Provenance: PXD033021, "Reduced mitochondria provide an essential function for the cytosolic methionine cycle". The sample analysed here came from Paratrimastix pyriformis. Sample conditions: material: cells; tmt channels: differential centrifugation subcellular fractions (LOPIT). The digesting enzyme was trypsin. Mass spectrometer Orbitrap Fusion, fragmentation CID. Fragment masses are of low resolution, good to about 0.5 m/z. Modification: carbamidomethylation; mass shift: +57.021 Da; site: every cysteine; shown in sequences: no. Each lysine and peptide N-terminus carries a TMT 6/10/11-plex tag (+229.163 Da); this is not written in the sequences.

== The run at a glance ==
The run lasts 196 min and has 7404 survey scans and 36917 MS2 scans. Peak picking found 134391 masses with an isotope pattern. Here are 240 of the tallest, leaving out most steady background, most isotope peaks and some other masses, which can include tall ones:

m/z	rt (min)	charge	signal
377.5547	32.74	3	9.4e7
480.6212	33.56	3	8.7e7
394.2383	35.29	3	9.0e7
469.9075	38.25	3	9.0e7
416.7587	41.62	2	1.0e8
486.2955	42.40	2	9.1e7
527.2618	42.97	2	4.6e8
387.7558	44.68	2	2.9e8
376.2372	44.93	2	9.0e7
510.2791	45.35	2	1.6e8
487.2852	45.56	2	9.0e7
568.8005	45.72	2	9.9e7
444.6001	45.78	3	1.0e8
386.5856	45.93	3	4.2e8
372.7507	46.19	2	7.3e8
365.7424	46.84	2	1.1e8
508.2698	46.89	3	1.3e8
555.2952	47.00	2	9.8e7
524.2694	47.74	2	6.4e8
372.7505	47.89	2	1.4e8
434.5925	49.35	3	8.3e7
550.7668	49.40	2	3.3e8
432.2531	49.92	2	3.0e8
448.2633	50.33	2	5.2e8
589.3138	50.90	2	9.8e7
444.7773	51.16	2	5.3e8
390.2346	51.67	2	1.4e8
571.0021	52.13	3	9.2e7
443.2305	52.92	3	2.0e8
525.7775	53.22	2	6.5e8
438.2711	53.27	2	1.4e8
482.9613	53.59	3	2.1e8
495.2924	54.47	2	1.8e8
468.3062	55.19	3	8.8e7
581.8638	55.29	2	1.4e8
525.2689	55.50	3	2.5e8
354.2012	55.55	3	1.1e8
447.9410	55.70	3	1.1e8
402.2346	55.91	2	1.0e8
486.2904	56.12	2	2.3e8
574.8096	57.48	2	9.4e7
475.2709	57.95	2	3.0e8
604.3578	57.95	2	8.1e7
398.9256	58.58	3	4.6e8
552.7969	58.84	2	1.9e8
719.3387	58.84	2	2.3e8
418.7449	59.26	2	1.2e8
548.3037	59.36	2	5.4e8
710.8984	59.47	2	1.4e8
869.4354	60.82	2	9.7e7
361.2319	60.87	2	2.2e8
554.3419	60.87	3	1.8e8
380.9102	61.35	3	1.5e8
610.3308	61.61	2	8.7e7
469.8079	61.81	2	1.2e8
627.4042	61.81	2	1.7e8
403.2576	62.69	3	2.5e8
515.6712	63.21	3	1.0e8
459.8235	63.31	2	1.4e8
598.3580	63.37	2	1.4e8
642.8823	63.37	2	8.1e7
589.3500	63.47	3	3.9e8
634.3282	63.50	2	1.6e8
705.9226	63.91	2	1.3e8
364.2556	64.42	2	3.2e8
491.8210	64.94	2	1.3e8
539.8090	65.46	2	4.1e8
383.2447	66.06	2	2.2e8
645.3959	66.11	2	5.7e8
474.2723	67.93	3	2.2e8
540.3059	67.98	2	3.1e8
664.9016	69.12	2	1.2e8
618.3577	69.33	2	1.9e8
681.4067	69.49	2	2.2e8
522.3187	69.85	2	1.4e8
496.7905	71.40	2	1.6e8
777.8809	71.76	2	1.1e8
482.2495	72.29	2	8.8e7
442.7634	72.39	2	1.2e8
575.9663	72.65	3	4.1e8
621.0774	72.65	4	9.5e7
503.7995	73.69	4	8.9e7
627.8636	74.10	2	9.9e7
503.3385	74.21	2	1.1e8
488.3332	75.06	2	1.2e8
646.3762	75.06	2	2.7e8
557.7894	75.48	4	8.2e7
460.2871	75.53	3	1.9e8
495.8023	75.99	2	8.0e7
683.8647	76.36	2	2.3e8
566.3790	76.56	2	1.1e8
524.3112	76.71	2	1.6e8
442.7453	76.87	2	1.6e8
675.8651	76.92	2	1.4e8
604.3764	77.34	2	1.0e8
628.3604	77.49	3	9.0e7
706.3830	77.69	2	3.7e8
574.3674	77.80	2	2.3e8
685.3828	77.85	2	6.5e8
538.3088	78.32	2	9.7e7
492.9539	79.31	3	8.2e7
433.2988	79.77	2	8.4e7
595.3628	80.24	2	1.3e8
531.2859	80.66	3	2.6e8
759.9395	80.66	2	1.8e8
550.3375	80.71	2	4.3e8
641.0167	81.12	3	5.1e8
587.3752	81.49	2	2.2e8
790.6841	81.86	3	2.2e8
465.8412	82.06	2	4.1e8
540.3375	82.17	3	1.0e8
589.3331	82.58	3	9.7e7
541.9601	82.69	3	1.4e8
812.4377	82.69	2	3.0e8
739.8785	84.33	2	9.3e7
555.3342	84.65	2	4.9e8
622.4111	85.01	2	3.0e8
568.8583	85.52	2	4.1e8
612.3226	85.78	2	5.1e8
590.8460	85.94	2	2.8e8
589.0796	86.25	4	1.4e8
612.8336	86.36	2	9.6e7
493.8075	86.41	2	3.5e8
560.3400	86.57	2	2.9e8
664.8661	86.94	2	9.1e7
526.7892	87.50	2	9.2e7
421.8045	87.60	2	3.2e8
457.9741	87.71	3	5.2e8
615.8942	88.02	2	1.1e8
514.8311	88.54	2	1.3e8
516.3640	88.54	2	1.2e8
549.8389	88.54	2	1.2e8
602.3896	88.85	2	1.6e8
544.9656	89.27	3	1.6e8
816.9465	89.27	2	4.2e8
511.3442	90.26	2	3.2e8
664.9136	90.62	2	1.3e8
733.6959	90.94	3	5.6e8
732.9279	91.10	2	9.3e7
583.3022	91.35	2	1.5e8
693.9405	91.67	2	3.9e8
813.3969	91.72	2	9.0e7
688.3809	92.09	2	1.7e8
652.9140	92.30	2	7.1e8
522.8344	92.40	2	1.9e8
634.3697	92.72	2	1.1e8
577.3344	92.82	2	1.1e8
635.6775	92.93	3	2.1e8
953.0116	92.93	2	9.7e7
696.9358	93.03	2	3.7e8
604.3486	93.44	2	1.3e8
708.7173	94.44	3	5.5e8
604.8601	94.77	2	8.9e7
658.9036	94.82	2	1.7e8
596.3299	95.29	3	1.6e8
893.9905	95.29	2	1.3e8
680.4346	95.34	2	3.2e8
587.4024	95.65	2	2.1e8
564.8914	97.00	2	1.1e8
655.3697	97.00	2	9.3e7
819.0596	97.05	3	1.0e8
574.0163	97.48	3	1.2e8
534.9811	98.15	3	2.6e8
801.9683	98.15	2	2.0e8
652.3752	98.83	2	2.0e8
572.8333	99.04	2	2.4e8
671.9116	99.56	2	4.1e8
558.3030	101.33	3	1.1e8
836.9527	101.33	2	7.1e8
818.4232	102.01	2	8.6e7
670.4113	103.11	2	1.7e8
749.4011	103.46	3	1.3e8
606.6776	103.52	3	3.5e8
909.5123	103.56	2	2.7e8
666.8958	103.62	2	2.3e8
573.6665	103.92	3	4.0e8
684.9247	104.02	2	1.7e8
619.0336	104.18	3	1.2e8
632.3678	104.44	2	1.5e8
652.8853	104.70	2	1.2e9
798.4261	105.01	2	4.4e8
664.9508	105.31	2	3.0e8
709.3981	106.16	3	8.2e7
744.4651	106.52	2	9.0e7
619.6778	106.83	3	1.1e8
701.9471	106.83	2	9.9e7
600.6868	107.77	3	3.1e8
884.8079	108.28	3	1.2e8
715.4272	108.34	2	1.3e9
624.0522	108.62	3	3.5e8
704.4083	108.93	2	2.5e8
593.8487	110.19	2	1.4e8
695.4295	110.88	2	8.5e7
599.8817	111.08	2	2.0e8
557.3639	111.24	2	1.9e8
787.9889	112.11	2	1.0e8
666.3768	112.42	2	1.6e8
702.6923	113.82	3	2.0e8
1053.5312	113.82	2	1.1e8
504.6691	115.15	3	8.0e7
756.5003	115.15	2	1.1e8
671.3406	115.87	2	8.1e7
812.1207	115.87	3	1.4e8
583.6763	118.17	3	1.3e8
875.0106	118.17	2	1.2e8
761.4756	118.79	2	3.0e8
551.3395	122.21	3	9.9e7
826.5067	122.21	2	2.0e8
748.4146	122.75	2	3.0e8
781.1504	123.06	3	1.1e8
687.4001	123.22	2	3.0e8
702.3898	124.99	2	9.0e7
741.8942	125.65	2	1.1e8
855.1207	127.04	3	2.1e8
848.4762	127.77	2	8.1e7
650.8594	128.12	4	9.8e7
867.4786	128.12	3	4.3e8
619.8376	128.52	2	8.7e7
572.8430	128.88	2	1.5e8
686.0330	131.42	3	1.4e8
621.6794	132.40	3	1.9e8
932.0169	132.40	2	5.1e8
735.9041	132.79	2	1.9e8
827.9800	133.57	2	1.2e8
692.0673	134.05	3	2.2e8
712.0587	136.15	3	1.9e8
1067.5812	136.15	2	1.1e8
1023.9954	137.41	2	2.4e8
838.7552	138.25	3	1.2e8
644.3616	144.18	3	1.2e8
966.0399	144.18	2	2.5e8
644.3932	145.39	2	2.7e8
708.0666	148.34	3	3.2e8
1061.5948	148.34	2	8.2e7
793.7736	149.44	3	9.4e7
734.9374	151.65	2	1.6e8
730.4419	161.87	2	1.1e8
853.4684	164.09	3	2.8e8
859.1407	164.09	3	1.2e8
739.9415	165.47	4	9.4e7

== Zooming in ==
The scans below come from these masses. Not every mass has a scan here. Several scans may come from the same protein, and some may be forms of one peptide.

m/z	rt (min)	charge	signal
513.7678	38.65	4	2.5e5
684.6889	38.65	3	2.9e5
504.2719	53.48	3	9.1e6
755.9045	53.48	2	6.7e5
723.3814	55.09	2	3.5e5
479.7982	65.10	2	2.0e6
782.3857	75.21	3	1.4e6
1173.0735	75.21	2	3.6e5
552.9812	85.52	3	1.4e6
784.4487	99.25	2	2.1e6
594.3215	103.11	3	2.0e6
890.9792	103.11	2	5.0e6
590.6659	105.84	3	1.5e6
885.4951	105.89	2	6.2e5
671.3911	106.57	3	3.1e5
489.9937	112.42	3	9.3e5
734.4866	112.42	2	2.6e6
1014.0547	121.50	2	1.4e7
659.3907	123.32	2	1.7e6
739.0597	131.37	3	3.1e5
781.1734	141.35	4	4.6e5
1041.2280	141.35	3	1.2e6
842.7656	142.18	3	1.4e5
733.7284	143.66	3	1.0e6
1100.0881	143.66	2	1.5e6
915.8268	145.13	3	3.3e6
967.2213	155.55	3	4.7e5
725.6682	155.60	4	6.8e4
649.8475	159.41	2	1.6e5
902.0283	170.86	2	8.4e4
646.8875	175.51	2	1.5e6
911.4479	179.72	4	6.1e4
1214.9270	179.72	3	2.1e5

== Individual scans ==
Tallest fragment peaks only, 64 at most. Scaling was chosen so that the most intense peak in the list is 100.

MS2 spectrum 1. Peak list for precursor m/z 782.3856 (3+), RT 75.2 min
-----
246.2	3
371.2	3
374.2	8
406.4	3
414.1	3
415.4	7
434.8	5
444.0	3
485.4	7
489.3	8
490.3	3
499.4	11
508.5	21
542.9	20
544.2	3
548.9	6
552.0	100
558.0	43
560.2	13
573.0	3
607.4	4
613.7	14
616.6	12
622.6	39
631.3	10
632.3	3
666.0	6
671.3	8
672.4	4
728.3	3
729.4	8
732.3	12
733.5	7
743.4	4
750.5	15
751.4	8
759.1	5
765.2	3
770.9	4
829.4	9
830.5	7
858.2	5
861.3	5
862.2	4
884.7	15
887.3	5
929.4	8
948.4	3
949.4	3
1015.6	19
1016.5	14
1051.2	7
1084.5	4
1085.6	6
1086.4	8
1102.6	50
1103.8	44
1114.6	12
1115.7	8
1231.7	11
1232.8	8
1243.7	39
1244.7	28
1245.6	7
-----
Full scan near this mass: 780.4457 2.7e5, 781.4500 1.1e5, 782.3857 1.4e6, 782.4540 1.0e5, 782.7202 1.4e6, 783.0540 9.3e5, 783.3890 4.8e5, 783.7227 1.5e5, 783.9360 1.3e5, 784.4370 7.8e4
Possible peptides:
- ALAGEGTGEVEPGSETAADGAAR (99%)
From: Brefeldin A-inhibited guanine nucleotide-exchange protein 2 (PAPYR_459, A0ABQ8UZJ6)
Fragment ions: 246.2 y2+, 374.2 y4+, 414.1 b2+, 485.4 b3+, 489.3 y5+, 490.3 y5+ isotope, 508.5 b9++, 542.9 y12-H2O++, 552.0 y12++, 558.0 b10++, 560.2 y6+, 616.6 y13++, 622.6 b11++, 631.3 y7+, 632.3 y7+ isotope, 666.0 y14++, 671.3 b5+, 672.4 b5+ isotope, 728.3 b6+, 732.3 y8+, 733.5 y8+ isotope, 759.1 y16++, 829.4 b7+, 858.2 b16++, 884.7 b17-H2O++, 929.4 b18++, 948.4 y10+, 1015.6 b9+, 1016.5 b9+ isotope, 1102.6 y12+, 1114.6 b10+, 1115.7 b10+ isotope, 1231.7 y13+, 1232.8 y13+ isotope, 1243.7 b11+, 1244.7 b11+ isotope

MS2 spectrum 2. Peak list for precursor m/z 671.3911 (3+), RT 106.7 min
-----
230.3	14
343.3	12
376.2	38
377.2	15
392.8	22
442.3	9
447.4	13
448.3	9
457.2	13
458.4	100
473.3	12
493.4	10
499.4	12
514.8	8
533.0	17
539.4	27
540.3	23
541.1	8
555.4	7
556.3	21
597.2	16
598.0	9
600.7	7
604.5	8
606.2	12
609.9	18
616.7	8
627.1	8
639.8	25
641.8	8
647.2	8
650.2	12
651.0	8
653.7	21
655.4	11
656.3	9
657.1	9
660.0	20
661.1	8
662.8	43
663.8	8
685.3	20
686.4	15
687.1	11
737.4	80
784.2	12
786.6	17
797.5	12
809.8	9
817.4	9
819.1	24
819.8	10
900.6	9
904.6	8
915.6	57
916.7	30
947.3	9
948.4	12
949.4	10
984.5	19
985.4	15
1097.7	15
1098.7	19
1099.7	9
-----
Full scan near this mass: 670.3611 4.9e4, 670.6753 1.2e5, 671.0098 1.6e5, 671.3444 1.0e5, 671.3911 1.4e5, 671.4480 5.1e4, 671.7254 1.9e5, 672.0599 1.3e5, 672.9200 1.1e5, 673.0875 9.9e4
Possible peptides:
- VVAADVEAIPFSHAK (99%)
From: Uncharacterized protein (PAPYR_2234, A0ABQ8URQ0)
Fragment ions: 376.2 y1+, 447.4 y2+, 457.2 b7++, 458.4 y6++, 499.4 b3+, 514.8 y7++, 685.3 b5+, 819.1 b14++, 915.6 y6+, 916.7 y6+ isotope, 984.5 b8+, 985.4 b8+ isotope, 1097.7 b9+

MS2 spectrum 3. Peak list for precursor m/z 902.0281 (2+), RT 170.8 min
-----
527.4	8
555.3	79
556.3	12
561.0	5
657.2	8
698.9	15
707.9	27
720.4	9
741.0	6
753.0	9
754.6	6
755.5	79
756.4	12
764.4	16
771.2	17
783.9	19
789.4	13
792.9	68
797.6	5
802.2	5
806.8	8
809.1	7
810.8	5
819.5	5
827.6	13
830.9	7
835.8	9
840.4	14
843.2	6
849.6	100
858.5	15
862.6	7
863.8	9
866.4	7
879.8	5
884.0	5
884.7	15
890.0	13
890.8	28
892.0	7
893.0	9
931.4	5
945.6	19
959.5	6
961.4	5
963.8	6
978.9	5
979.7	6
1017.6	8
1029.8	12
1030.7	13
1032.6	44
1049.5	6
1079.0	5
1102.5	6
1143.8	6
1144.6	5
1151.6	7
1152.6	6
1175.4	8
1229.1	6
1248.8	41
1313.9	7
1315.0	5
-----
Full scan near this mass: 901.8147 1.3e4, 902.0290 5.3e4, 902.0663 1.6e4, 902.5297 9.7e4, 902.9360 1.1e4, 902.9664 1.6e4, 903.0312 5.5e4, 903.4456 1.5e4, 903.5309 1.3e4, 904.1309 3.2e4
Possible peptides:
- DPLPPPVSPLATIGLS (90%)
From: Uncharacterized protein (PAPYR_2234, A0ABQ8URQ0)
Fragment ions: 527.4 a3+, 555.3 b3+, 556.3 b3+ isotope, 840.4 y9-H2O+, 858.5 y9+, 893.0 precursor-H2O++, 945.6 b7+, 1032.6 b8+, 1151.6 y12+, 1152.6 y12+ isotope, 1248.8 y13+, 1313.9 b11+, 1315.0 b11+ isotope

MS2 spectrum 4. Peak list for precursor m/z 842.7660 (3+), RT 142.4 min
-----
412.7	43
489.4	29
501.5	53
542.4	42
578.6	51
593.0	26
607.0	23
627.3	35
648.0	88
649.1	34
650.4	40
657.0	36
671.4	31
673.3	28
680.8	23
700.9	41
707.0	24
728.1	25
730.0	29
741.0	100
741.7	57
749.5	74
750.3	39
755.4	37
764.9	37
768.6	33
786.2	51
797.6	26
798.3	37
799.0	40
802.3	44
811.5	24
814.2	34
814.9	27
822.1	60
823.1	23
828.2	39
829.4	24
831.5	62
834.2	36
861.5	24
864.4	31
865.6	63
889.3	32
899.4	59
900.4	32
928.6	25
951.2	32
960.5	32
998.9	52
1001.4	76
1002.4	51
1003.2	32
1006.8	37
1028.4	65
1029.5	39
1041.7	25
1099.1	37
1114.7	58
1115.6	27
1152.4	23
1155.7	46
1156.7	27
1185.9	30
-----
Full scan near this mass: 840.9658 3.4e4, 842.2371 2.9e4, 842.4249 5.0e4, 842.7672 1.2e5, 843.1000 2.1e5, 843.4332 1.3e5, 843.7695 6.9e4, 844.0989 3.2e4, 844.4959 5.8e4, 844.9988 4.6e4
Possible peptides:
- TPAQQSLEAWALHDVACIMR (99%)
From: Brefeldin A-inhibited guanine nucleotide-exchange protein 2 (PAPYR_459, A0ABQ8UZJ6)
Fragment ions: 650.4 y5+, 671.4 b10++, 707.0 b11++, 749.5 y6+, 755.4 b5+, 864.4 y7+, 1001.4 y8+, 1002.4 y8+ isotope, 1114.7 y9+, 1115.6 y9+ isotope, 1155.7 b9+, 1156.7 b9+ isotope

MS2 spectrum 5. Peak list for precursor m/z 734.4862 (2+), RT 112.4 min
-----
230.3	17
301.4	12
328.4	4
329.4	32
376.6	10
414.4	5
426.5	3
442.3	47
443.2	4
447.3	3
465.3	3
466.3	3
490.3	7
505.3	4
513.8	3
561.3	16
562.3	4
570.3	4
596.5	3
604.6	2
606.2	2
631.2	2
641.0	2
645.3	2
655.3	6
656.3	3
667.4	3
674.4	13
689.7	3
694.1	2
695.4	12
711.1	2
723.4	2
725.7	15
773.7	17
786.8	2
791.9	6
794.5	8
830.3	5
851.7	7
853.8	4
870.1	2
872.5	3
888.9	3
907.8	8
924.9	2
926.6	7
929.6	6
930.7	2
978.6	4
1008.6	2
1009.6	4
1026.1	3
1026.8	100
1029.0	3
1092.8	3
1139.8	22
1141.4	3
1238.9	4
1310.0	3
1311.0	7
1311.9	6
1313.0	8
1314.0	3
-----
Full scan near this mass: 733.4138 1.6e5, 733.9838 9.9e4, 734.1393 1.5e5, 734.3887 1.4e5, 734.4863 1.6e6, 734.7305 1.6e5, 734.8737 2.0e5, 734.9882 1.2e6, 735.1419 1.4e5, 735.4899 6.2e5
Possible peptides:
- VLPGVVIANK (99%)
From: IFT27 (PAPYR_485, A0ABQ8UVR8)
Fragment ions: 301.4 a1+, 329.4 b1+, 376.6 y1+, 414.4 a2+, 442.3 b2+, 443.2 b2+ isotope, 465.3 y7++, 490.3 y2+, 561.3 y3+, 562.3 y3+ isotope, 596.5 b4+, 674.4 y4+, 695.4 b5+, 725.7 precursor-H2O++, 773.7 y5+, 794.5 b6+, 872.5 y6+, 907.8 b7+, 929.6 y7+, 930.7 y7+ isotope, 978.6 b8+, 1008.6 y8-H2O+, 1009.6 y8-NH3+, 1026.8 y8+, 1092.8 b9+, 1139.8 y9+

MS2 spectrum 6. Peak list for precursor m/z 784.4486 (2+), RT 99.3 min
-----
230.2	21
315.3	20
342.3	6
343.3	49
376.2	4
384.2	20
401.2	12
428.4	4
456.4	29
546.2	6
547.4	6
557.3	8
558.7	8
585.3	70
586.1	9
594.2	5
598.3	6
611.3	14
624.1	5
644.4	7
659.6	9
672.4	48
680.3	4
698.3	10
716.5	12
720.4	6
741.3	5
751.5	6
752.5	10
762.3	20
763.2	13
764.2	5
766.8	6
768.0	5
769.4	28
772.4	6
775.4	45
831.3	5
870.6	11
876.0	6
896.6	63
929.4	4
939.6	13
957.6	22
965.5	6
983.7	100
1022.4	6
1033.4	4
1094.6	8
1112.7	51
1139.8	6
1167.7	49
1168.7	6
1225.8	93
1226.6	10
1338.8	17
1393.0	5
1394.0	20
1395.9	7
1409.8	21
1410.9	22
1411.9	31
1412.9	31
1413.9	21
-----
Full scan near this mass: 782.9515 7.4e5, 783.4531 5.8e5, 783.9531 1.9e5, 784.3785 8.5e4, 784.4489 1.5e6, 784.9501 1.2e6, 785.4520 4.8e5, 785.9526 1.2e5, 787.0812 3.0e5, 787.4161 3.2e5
Possible peptides:
- ILESPTSPLPER (99%)
From: Brefeldin A-inhibited guanine nucleotide-exchange protein 2 (PAPYR_459, A0ABQ8UZJ6)
Fragment ions: 315.3 a1+, 343.3 b1+, 384.2 y3-NH3+, 401.2 y3+, 428.4 a2+, 456.4 b2+, 585.3 b3+, 611.3 y5+, 644.4 a4+, 672.4 b4+, 680.3 y6-H2O+, 698.3 y6+, 751.5 b5-H2O+, 752.5 b5-NH3+, 769.4 b5+, 775.4 precursor-H2O++, 870.6 b6+, 896.6 y8+, 939.6 b7-H2O+, 957.6 b7+, 965.5 y9-H2O+, 983.7 y9+, 1094.6 y10-H2O+, 1112.7 y10+, 1139.8 a9+, 1167.7 b9+, 1168.7 b9+ isotope, 1225.8 y11+, 1226.6 y11+ isotope, 1394.0 b11+

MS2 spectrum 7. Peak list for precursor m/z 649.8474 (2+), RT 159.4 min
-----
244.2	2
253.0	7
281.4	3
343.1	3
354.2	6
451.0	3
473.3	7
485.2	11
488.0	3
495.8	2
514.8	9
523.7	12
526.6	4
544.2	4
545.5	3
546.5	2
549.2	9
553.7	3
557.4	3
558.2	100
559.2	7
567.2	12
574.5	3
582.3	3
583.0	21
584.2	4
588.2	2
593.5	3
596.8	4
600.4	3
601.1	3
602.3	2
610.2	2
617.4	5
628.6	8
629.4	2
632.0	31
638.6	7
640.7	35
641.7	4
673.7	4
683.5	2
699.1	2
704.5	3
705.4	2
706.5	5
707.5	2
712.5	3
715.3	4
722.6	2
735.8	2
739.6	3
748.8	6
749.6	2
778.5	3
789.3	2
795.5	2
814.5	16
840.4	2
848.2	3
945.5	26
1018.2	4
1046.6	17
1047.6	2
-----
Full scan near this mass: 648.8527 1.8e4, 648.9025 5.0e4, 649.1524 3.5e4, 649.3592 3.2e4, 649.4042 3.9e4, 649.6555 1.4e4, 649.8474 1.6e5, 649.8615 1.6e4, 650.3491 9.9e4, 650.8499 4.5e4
Possible peptides:
- LSGLDVMTSF (99%)
From: Uncharacterized protein (PAPYR_2234, A0ABQ8URQ0)
Fragment ions: 253.0 y2+, 343.1 b1+, 354.2 y3+, 485.2 y4+, 582.3 b4-H2O+, 600.4 b4+, 640.7 precursor-H2O++, 715.3 b5+, 814.5 b6+, 945.5 b7+, 1046.6 b8+, 1047.6 b8+ isotope

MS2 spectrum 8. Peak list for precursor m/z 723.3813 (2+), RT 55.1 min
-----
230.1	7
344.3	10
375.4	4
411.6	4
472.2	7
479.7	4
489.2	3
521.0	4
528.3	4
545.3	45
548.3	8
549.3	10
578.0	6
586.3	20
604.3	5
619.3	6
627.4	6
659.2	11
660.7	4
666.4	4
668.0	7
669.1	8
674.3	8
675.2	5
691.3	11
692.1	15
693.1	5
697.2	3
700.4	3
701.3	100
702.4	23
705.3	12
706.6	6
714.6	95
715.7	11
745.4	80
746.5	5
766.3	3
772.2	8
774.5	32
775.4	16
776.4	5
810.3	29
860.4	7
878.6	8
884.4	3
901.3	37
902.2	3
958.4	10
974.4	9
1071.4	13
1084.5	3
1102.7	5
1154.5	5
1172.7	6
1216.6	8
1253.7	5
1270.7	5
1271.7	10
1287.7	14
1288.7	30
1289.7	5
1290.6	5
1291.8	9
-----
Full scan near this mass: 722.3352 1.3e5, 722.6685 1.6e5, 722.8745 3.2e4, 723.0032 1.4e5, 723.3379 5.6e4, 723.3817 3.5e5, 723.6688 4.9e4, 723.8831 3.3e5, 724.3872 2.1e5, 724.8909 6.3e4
Possible peptides:
- NQNDAEGLTVR (99%)
From: Kinesin-like protein (PAPYR_8647, A0ABQ8UA72)
Fragment ions: 344.3 b1+, 375.4 y3+, 472.2 b2+, 528.3 y5-NH3+, 545.3 y5+, 586.3 b3+, 674.3 y6+, 701.3 b4+, 702.4 b4+ isotope, 714.6 precursor-H2O++, 745.4 y7+, 746.5 y7+ isotope, 772.2 b5+, 860.4 y8+, 884.4 b6-NH3+, 901.3 b6+, 902.2 b6+ isotope, 958.4 b7+, 974.4 y9+, 1071.4 b8+, 1084.5 y10-H2O+, 1102.7 y10+, 1154.5 b9-H2O+, 1172.7 b9+, 1253.7 b10-H2O+, 1271.7 b10+

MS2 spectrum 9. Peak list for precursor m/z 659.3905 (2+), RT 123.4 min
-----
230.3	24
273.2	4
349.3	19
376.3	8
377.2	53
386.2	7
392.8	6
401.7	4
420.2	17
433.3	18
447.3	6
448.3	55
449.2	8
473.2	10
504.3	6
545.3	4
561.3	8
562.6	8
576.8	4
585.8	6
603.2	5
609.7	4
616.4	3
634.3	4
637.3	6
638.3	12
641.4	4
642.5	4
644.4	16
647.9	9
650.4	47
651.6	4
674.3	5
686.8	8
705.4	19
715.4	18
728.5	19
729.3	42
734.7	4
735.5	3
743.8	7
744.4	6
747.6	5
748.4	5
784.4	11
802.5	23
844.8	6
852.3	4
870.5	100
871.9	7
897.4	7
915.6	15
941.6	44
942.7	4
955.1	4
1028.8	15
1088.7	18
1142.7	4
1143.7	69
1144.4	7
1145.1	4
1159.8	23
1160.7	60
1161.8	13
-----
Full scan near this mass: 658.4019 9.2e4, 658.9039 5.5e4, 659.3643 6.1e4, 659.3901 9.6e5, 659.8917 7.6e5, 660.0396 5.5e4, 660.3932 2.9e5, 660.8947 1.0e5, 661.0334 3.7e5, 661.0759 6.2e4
Possible peptides:
- FAPVASLLDR (99%)
From: Uncharacterized protein (PAPYR_2234, A0ABQ8URQ0)
Fragment ions: 273.2 y2-NH3+, 349.3 a1+, 377.2 b1+, 386.2 y3-NH3+, 420.2 a2+, 448.3 b2+, 449.2 b2+ isotope, 545.3 b3+, 616.4 a4+, 644.4 b4+, 650.4 precursor-H2O++, 715.4 b5+, 802.5 b6+, 870.5 y8+, 915.6 b7+, 941.6 y9+, 942.7 y9+ isotope, 1143.7 b9+

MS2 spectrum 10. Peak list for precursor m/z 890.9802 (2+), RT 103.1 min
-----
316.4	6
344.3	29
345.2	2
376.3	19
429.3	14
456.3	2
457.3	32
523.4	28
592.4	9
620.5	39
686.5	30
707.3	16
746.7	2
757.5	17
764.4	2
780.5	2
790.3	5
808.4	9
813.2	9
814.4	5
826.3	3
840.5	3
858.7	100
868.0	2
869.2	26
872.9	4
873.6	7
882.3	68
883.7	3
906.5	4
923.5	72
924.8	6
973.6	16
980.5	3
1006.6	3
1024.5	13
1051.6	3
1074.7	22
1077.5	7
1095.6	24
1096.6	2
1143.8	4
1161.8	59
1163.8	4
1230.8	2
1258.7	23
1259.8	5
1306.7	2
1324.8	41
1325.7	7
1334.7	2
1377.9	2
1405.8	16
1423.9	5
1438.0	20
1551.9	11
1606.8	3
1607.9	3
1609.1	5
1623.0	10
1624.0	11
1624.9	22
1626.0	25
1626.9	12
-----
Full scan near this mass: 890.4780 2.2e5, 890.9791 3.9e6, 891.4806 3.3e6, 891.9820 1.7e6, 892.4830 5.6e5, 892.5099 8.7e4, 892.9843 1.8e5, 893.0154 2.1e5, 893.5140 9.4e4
Possible peptides:
- NLYSTDTAYFK (99%)
From: Non-specific serine/threonine protein kinase (PAPYR_6851, A0ABQ8UK00)
Fragment ions: 316.4 a1+, 344.3 b1+, 376.3 y1+, 429.3 a2+, 457.3 b2+, 523.4 y2+, 592.4 a3+, 620.5 b3+, 686.5 y3+, 707.3 b4+, 757.5 y4+, 780.5 a5+, 808.4 b5+, 840.5 y5-H2O+, 858.7 y5+, 882.3 precursor-H2O++, 906.5 b6-NH3+, 923.5 b6+, 973.6 y6+, 1006.6 b7-H2O+, 1024.5 b7+, 1074.7 y7+, 1077.5 b8-H2O+, 1095.6 b8+, 1096.6 b8+ isotope, 1143.8 y8-H2O+, 1161.8 y8+, 1230.8 a9+, 1258.7 b9+, 1259.8 b9+ isotope, 1306.7 y9-H2O+, 1324.8 y9+, 1325.7 y9+ isotope, 1405.8 b10+, 1438.0 y10+

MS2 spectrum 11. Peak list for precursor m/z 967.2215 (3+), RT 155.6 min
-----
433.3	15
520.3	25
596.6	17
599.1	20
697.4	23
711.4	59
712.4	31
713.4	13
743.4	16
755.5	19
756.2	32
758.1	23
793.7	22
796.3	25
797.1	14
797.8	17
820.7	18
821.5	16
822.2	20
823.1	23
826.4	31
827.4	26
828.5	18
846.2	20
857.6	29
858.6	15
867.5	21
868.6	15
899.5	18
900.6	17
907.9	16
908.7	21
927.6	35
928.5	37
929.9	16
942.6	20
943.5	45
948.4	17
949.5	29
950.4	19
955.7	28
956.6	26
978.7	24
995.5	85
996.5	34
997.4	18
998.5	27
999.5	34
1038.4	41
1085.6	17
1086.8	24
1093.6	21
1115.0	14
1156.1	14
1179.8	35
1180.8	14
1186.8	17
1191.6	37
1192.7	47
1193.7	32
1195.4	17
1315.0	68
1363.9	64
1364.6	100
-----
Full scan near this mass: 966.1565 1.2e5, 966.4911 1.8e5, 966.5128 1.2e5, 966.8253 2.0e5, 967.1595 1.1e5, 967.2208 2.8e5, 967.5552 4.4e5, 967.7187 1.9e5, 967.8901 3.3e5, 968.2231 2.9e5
Possible peptides:
- ADPALVAQPVPLLAGATSATDPVQLVR (99%)
From: MFS-type transporter (PAPYR_2293, A0ABQ8UQ13)
Fragment ions: 697.4 b5+, 711.4 y6+, 712.4 y6+ isotope, 758.1 b13++, 793.7 b14++, 822.2 b15++, 826.4 y7+, 857.6 b16++, 867.5 b7+, 868.6 b7+ isotope, 907.9 b17++, 927.6 y8+, 942.6 b18-H2O++, 995.5 b8+, 996.5 b8+ isotope, 998.5 y9+, 1085.6 y10+, 1191.6 b10+

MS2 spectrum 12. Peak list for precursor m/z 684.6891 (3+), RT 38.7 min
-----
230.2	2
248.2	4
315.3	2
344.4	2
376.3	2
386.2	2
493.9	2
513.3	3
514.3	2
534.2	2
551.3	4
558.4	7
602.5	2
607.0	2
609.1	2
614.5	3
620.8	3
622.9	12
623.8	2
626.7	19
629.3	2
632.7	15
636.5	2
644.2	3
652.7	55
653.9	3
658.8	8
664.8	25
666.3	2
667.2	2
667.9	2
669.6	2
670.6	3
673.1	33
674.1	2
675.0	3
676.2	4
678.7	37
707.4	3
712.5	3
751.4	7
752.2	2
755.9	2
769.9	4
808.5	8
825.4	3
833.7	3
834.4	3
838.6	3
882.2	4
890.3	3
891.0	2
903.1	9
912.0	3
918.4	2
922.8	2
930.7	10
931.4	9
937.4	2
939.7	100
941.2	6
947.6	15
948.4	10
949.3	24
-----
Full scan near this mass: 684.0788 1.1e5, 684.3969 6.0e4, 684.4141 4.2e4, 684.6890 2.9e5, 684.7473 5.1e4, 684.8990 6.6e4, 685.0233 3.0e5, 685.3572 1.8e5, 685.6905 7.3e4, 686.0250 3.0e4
Possible peptides:
- RNEKEEQENFDR (99%)
From: Brefeldin A-inhibited guanine nucleotide-exchange protein 2 (PAPYR_459, A0ABQ8UZJ6)
Fragment ions: 493.9 b4++, 551.3 y4+, 558.4 b5++, 622.9 b6++, 626.7 b11+++, 678.7 precursor-H2O+++, 712.5 y9++, 751.4 b8++, 808.5 y6+ or b9++, 882.2 b10++, 930.7 b11-H2O++, 939.7 b11++

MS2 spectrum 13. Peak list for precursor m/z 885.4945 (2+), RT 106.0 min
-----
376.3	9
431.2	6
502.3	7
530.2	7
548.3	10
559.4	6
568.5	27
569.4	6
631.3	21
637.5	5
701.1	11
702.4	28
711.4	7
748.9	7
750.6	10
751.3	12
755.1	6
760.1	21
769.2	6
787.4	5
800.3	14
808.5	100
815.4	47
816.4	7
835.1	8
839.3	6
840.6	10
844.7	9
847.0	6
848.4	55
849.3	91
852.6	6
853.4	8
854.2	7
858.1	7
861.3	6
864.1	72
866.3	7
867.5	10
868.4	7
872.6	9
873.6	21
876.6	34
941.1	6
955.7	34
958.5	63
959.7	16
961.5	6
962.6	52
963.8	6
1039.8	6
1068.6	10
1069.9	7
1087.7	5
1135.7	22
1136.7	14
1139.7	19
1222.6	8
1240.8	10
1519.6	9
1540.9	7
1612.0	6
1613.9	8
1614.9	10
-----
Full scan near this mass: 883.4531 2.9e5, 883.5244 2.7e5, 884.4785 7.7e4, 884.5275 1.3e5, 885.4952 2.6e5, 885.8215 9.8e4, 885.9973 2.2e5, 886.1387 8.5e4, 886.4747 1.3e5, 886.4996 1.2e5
Possible peptides:
- SNAEALFPYTAK (99%)
From: Brefeldin A-inhibited guanine nucleotide-exchange protein 2 (PAPYR_459, A0ABQ8UZJ6)
Fragment ions: 376.3 y1+, 431.2 b2+, 502.3 b3+, 548.3 y3+, 631.3 b4+, 702.4 b5+, 711.4 y4+, 808.5 y5+, 815.4 b6+, 816.4 b6+ isotope, 876.6 precursor-H2O++, 955.7 y6+, 962.6 b7+, 963.8 b7+ isotope, 1068.6 y7+, 1139.7 y8+, 1222.6 b9+

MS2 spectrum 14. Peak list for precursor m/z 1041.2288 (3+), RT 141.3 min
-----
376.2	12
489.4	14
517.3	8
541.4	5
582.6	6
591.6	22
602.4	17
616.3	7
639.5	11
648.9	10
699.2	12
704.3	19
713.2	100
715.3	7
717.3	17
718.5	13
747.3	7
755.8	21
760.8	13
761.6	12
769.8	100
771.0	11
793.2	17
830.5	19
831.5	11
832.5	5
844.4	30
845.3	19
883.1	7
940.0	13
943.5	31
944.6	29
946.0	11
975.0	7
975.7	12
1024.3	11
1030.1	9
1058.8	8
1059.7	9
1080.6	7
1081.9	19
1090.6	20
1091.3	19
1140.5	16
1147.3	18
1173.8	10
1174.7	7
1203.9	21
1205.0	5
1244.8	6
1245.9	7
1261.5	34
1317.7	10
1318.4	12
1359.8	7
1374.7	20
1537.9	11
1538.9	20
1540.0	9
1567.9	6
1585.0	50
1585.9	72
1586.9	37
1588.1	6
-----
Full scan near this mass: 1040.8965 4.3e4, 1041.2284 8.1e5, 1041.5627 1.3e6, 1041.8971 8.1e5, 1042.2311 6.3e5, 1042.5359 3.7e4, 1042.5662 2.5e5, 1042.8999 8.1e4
Possible peptides:
- TGEVVEVHTNELPENADDIIDILK (99%)
From: MFS-type transporter (PAPYR_2293, A0ABQ8UQ13)
Fragment ions: 376.2 y1+, 489.4 y2+, 517.3 b3+, 591.6 b9++, 602.4 y3+, 616.3 b4+, 713.2 b11++, 715.3 b5+, 717.3 y4+, 769.8 b12++, 793.2 y12++, 830.5 y5+, 831.5 y5+ isotope, 844.4 b6+, 845.3 b6+ isotope, 943.5 b7+, 975.0 b16++, 1058.8 y7+, 1080.6 b8+, 1173.8 y8+, 1174.7 y8+ isotope, 1244.8 y9+, 1537.9 b12+, 1567.9 y12-NH3+, 1585.0 y12+

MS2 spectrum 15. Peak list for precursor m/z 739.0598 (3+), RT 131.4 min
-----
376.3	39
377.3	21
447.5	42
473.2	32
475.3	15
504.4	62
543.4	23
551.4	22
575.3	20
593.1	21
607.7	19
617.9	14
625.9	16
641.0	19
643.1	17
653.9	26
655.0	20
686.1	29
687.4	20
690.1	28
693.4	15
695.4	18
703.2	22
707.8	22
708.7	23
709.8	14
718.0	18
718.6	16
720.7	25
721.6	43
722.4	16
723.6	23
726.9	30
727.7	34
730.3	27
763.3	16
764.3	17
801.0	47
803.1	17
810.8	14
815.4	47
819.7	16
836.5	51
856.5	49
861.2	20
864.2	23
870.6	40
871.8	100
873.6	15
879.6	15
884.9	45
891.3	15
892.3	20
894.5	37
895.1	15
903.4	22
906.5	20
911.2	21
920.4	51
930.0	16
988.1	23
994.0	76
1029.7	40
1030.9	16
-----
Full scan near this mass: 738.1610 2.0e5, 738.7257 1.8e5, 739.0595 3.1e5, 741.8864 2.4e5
Possible peptides:
- HLLPNPAELAEGEAAPM[Oxidation]PL (99%)
From: Uncharacterized protein (PAPYR_2234, A0ABQ8URQ0)
Fragment ions: 376.3 y3+, 473.2 y4+, 551.4 b8++, 575.3 b3-H2O+, 593.1 b3+, 607.7 b9++, 643.1 b10++, 707.8 b11++, 801.0 b13++, 836.5 b14++, 871.8 b15++, 920.4 b16++, 994.0 b17++

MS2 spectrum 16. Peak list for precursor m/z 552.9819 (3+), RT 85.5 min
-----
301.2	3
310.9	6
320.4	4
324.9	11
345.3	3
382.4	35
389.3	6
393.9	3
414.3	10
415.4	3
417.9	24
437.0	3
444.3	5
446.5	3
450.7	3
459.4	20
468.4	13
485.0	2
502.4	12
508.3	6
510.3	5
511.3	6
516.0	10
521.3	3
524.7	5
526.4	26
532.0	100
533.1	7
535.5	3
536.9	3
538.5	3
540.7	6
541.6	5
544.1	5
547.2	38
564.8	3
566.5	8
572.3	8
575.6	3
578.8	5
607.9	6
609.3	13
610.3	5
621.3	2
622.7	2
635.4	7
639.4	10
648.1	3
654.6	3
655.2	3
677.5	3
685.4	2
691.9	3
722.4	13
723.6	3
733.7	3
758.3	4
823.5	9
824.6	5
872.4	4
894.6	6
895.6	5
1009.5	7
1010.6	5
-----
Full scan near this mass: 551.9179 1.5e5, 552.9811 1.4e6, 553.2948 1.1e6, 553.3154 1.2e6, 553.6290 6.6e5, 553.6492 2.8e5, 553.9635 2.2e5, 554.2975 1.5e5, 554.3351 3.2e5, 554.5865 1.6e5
Possible peptides:
- ALPHDATLTYGLR (99%)
From: Uncharacterized protein (PAPYR_2234, A0ABQ8URQ0)
Fragment ions: 301.2 b1+, 324.9 b4++, 345.3 y3+, 382.4 b5++, 414.3 b2+, 415.4 b2+ isotope, 417.9 b6++, 459.4 b7-H2O++, 468.4 b7++, 508.3 y4+, 511.3 b3+, 516.0 b8-H2O++, 547.2 precursor-H2O+++, 566.5 b9-H2O++, 609.3 y5+, 610.3 y5+ isotope, 685.4 b11++, 722.4 y6+, 723.6 y6+ isotope, 823.5 y7+, 824.6 y7+ isotope, 894.6 y8+, 1009.5 y9+, 1010.6 y9+ isotope

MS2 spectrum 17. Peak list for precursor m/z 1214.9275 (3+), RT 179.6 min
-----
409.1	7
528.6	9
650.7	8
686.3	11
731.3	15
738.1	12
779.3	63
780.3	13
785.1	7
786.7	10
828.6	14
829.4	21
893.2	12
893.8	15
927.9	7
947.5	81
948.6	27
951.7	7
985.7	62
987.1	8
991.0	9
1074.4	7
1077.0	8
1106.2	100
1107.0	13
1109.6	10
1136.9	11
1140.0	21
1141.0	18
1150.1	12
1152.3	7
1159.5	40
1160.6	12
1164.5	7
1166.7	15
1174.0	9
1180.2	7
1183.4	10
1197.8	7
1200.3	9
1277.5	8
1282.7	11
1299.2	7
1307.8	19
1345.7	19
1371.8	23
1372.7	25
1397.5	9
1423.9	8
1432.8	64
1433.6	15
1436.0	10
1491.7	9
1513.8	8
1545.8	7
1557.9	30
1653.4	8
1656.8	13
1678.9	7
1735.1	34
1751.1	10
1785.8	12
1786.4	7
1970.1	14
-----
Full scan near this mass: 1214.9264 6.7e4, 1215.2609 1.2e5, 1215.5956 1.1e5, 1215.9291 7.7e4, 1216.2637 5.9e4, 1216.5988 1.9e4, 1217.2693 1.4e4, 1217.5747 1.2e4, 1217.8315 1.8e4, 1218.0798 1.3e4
Possible peptides:
- VAESDPEDLDAWVELAQLSEGPDPAGALEAYR (90%)
From: MFS-type transporter (PAPYR_2293, A0ABQ8UQ13)
Fragment ions: 409.1 y3+, 686.3 b11++, 731.3 b5+, 779.3 y7+, 780.3 y7+ isotope, 828.6 b6+, 947.5 y9+, 948.6 y9+ isotope, 985.7 b16++, 1106.2 b18++, 1136.9 y21++, 1159.5 y11+, 1160.6 y11+ isotope, 1345.7 y13+, 1371.8 b11+, 1397.5 b24++, 1423.9 b25-H2O++, 1432.8 y14+ or b25++, 1545.8 y15+, 1557.9 b12+ or y29++, 1653.4 b30++, 1656.8 b13+, 1735.1 b31++, 1785.8 b14+, 1970.1 b16+

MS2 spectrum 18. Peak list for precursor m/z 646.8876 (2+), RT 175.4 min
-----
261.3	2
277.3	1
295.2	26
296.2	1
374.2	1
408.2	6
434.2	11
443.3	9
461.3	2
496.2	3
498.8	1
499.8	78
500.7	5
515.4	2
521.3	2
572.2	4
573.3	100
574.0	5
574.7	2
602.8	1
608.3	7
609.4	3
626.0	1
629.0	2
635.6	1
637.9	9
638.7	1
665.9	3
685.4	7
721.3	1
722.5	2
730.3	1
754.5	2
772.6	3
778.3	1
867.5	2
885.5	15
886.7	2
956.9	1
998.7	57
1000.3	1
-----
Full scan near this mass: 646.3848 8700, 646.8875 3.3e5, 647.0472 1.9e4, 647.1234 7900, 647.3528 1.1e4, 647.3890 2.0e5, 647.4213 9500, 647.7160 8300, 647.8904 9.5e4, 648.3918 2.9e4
Possible peptides:
- ATIGLSLLFE (99%)
From: Uncharacterized protein (PAPYR_2234, A0ABQ8URQ0)
Fragment ions: 295.2 y2+, 408.2 y3+, 515.4 b3+, 572.2 b4+, 608.3 y5+, 609.4 y5+ isotope, 637.9 precursor-H2O++, 685.4 b5+, 754.5 b6-H2O+, 772.6 b6+, 885.5 b7+, 998.7 b8+

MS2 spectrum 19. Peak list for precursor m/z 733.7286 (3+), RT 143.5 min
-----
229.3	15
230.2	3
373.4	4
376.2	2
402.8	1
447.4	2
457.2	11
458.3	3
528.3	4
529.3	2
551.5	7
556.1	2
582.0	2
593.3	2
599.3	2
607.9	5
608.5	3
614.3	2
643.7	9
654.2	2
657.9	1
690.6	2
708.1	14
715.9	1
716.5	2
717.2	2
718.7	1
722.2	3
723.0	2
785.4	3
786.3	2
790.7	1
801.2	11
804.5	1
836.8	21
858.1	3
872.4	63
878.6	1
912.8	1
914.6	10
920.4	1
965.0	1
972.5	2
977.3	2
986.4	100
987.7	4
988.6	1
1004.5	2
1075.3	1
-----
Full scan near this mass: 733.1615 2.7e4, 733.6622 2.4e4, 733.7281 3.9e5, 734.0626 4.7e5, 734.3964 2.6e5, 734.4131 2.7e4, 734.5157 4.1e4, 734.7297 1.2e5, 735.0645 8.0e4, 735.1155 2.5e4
Compared with scan 15, the neutral mass is about 15.99 Da lighter. Recurring here: scan 15's b3+, b8++, b9++, b11++, b13++ and b14++. Moved by the same mass, divided by the ion's charge: that scan's b17++ to 986.4, y4+ to 457.2.
Possible peptides:
- HLLPNPAELAEGEAAPMPL (99%)
From: Uncharacterized protein (PAPYR_2234, A0ABQ8URQ0)
Fragment ions: 229.3 y2+, 457.2 y4+, 458.3 y4+ isotope, 528.3 y5+, 529.3 y5+ isotope, 551.5 b8++, 593.3 b3+, 607.9 b9++, 643.7 b10++, 708.1 b11++, 785.4 y8+, 786.3 y8+ isotope, 801.2 b13++, 836.8 b14++, 872.4 b15++, 914.6 y9+, 986.4 b17++

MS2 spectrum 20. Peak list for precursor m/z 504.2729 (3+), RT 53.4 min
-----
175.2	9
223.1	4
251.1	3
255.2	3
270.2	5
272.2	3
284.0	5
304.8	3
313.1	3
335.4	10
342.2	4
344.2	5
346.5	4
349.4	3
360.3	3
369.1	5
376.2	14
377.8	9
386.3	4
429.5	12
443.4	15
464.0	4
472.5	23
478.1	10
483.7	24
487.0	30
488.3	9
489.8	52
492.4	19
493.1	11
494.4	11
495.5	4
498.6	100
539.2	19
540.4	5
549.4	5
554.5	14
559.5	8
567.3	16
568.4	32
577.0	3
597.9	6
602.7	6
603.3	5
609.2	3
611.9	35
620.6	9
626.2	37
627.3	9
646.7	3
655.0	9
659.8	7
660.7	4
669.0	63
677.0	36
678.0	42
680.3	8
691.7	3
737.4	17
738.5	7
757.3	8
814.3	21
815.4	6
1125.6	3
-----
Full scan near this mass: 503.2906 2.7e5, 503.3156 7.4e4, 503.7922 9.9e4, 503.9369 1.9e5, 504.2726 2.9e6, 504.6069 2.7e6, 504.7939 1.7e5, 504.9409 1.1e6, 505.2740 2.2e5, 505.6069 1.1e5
Possible peptides:
- RPTLGMSYSNR (99%)
From: Uncharacterized protein (PAPYR_2234, A0ABQ8URQ0)
Fragment ions: 175.2 y1+, 270.2 y4++, 272.2 y2-NH3+, 349.4 b4++, 376.2 y3+, 377.8 b5++, 386.3 b1+, 443.4 b6++, 487.0 b7++, 498.6 precursor-H2O+++, 539.2 y4+, 540.4 y4+ isotope, 554.5 y10-H2O++, 567.3 b3-NH3+, 568.4 b8++, 611.9 b9++, 626.2 y5+, 627.3 y5+ isotope, 669.0 b10++, 680.3 b4-NH3+, 757.3 y6+, 814.3 y7+, 815.4 y7+ isotope, 1125.6 y10+

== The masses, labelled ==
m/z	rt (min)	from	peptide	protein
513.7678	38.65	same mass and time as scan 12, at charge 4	RNEKEEQENFDR	Brefeldin A-inhibited guanine nucleotide-exchange protein 2 (A0ABQ8UZJ6)
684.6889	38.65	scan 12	RNEKEEQENFDR	Brefeldin A-inhibited guanine nucleotide-exchange protein 2 (A0ABQ8UZJ6)
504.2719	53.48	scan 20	RPTLGMSYSNR	Uncharacterized protein (A0ABQ8URQ0)
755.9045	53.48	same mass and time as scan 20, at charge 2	RPTLGMSYSNR	Uncharacterized protein (A0ABQ8URQ0)
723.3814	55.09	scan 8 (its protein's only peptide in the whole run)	NQNDAEGLTVR	Kinesin-like protein (A0ABQ8UA72) (rests on one peptide)
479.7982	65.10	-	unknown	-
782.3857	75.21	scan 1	ALAGEGTGEVEPGSETAADGAAR	Brefeldin A-inhibited guanine nucleotide-exchange protein 2 (A0ABQ8UZJ6)
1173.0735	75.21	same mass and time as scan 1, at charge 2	ALAGEGTGEVEPGSETAADGAAR	Brefeldin A-inhibited guanine nucleotide-exchange protein 2 (A0ABQ8UZJ6)
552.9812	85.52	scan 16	ALPHDATLTYGLR	Uncharacterized protein (A0ABQ8URQ0)
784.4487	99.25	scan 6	ILESPTSPLPER	Brefeldin A-inhibited guanine nucleotide-exchange protein 2 (A0ABQ8UZJ6)
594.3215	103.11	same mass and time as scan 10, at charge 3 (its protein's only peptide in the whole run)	NLYSTDTAYFK	Non-specific serine/threonine protein kinase (A0ABQ8UK00) (rests on one peptide)
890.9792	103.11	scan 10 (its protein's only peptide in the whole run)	NLYSTDTAYFK	Non-specific serine/threonine protein kinase (A0ABQ8UK00) (rests on one peptide)
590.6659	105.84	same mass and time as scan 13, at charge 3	SNAEALFPYTAK	Brefeldin A-inhibited guanine nucleotide-exchange protein 2 (A0ABQ8UZJ6)
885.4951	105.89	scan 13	SNAEALFPYTAK	Brefeldin A-inhibited guanine nucleotide-exchange protein 2 (A0ABQ8UZJ6)
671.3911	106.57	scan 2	VVAADVEAIPFSHAK	Uncharacterized protein (A0ABQ8URQ0)
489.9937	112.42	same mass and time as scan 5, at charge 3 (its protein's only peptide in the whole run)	VLPGVVIANK	IFT27 (A0ABQ8UVR8) (rests on one peptide)
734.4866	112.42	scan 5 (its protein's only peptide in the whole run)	VLPGVVIANK	IFT27 (A0ABQ8UVR8) (rests on one peptide)
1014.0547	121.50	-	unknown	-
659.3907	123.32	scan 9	FAPVASLLDR	Uncharacterized protein (A0ABQ8URQ0)
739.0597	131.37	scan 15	HLLPNPAELAEGEAAPM[Oxidation]PL	Uncharacterized protein (A0ABQ8URQ0)
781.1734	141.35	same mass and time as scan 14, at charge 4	TGEVVEVHTNELPENADDIIDILK	MFS-type transporter (A0ABQ8UQ13)
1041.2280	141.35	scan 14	TGEVVEVHTNELPENADDIIDILK	MFS-type transporter (A0ABQ8UQ13)
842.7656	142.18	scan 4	TPAQQSLEAWALHDVACIMR	Brefeldin A-inhibited guanine nucleotide-exchange protein 2 (A0ABQ8UZJ6)
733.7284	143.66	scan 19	HLLPNPAELAEGEAAPMPL	Uncharacterized protein (A0ABQ8URQ0)
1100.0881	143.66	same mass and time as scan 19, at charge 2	HLLPNPAELAEGEAAPMPL	Uncharacterized protein (A0ABQ8URQ0)
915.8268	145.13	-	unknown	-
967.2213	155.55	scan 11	ADPALVAQPVPLLAGATSATDPVQLVR	MFS-type transporter (A0ABQ8UQ13)
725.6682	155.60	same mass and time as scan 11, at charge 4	ADPALVAQPVPLLAGATSATDPVQLVR	MFS-type transporter (A0ABQ8UQ13)
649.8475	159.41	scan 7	LSGLDVMTSF	Uncharacterized protein (A0ABQ8URQ0)
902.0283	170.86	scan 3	DPLPPPVSPLATIGLS	Uncharacterized protein (A0ABQ8URQ0)
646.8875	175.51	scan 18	ATIGLSLLFE	Uncharacterized protein (A0ABQ8URQ0)
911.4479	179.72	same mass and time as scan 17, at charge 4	VAESDPEDLDAWVELAQLSEGPDPAGALEAYR	MFS-type transporter (A0ABQ8UQ13)
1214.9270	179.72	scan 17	VAESDPEDLDAWVELAQLSEGPDPAGALEAYR	MFS-type transporter (A0ABQ8UQ13)

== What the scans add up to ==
- Scans 1, 4, 6, 12 and 13: 5 peptides of Brefeldin A-inhibited guanine nucleotide-exchange protein 2 (PAPYR_459, A0ABQ8UZJ6). These scans cover residues 547-558, 612-631, 930-941, 1114-1136 and 1169-1180 of its 3062 residues.
- Scans 2, 3, 7, 9, 15, 16, 18, 19 and 20: 8 peptides of Uncharacterized protein (PAPYR_2234, A0ABQ8URQ0). These scans cover residues 7-16, 30-39, 102-127, 195-207, 211-229 and 297-316 of its 316 residues.
- Scans 11, 14 and 17: 3 peptides of MFS-type transporter (PAPYR_2293, A0ABQ8UQ13). These scans cover residues 582-608, 805-828 and 1271-1302 of its 2582 residues.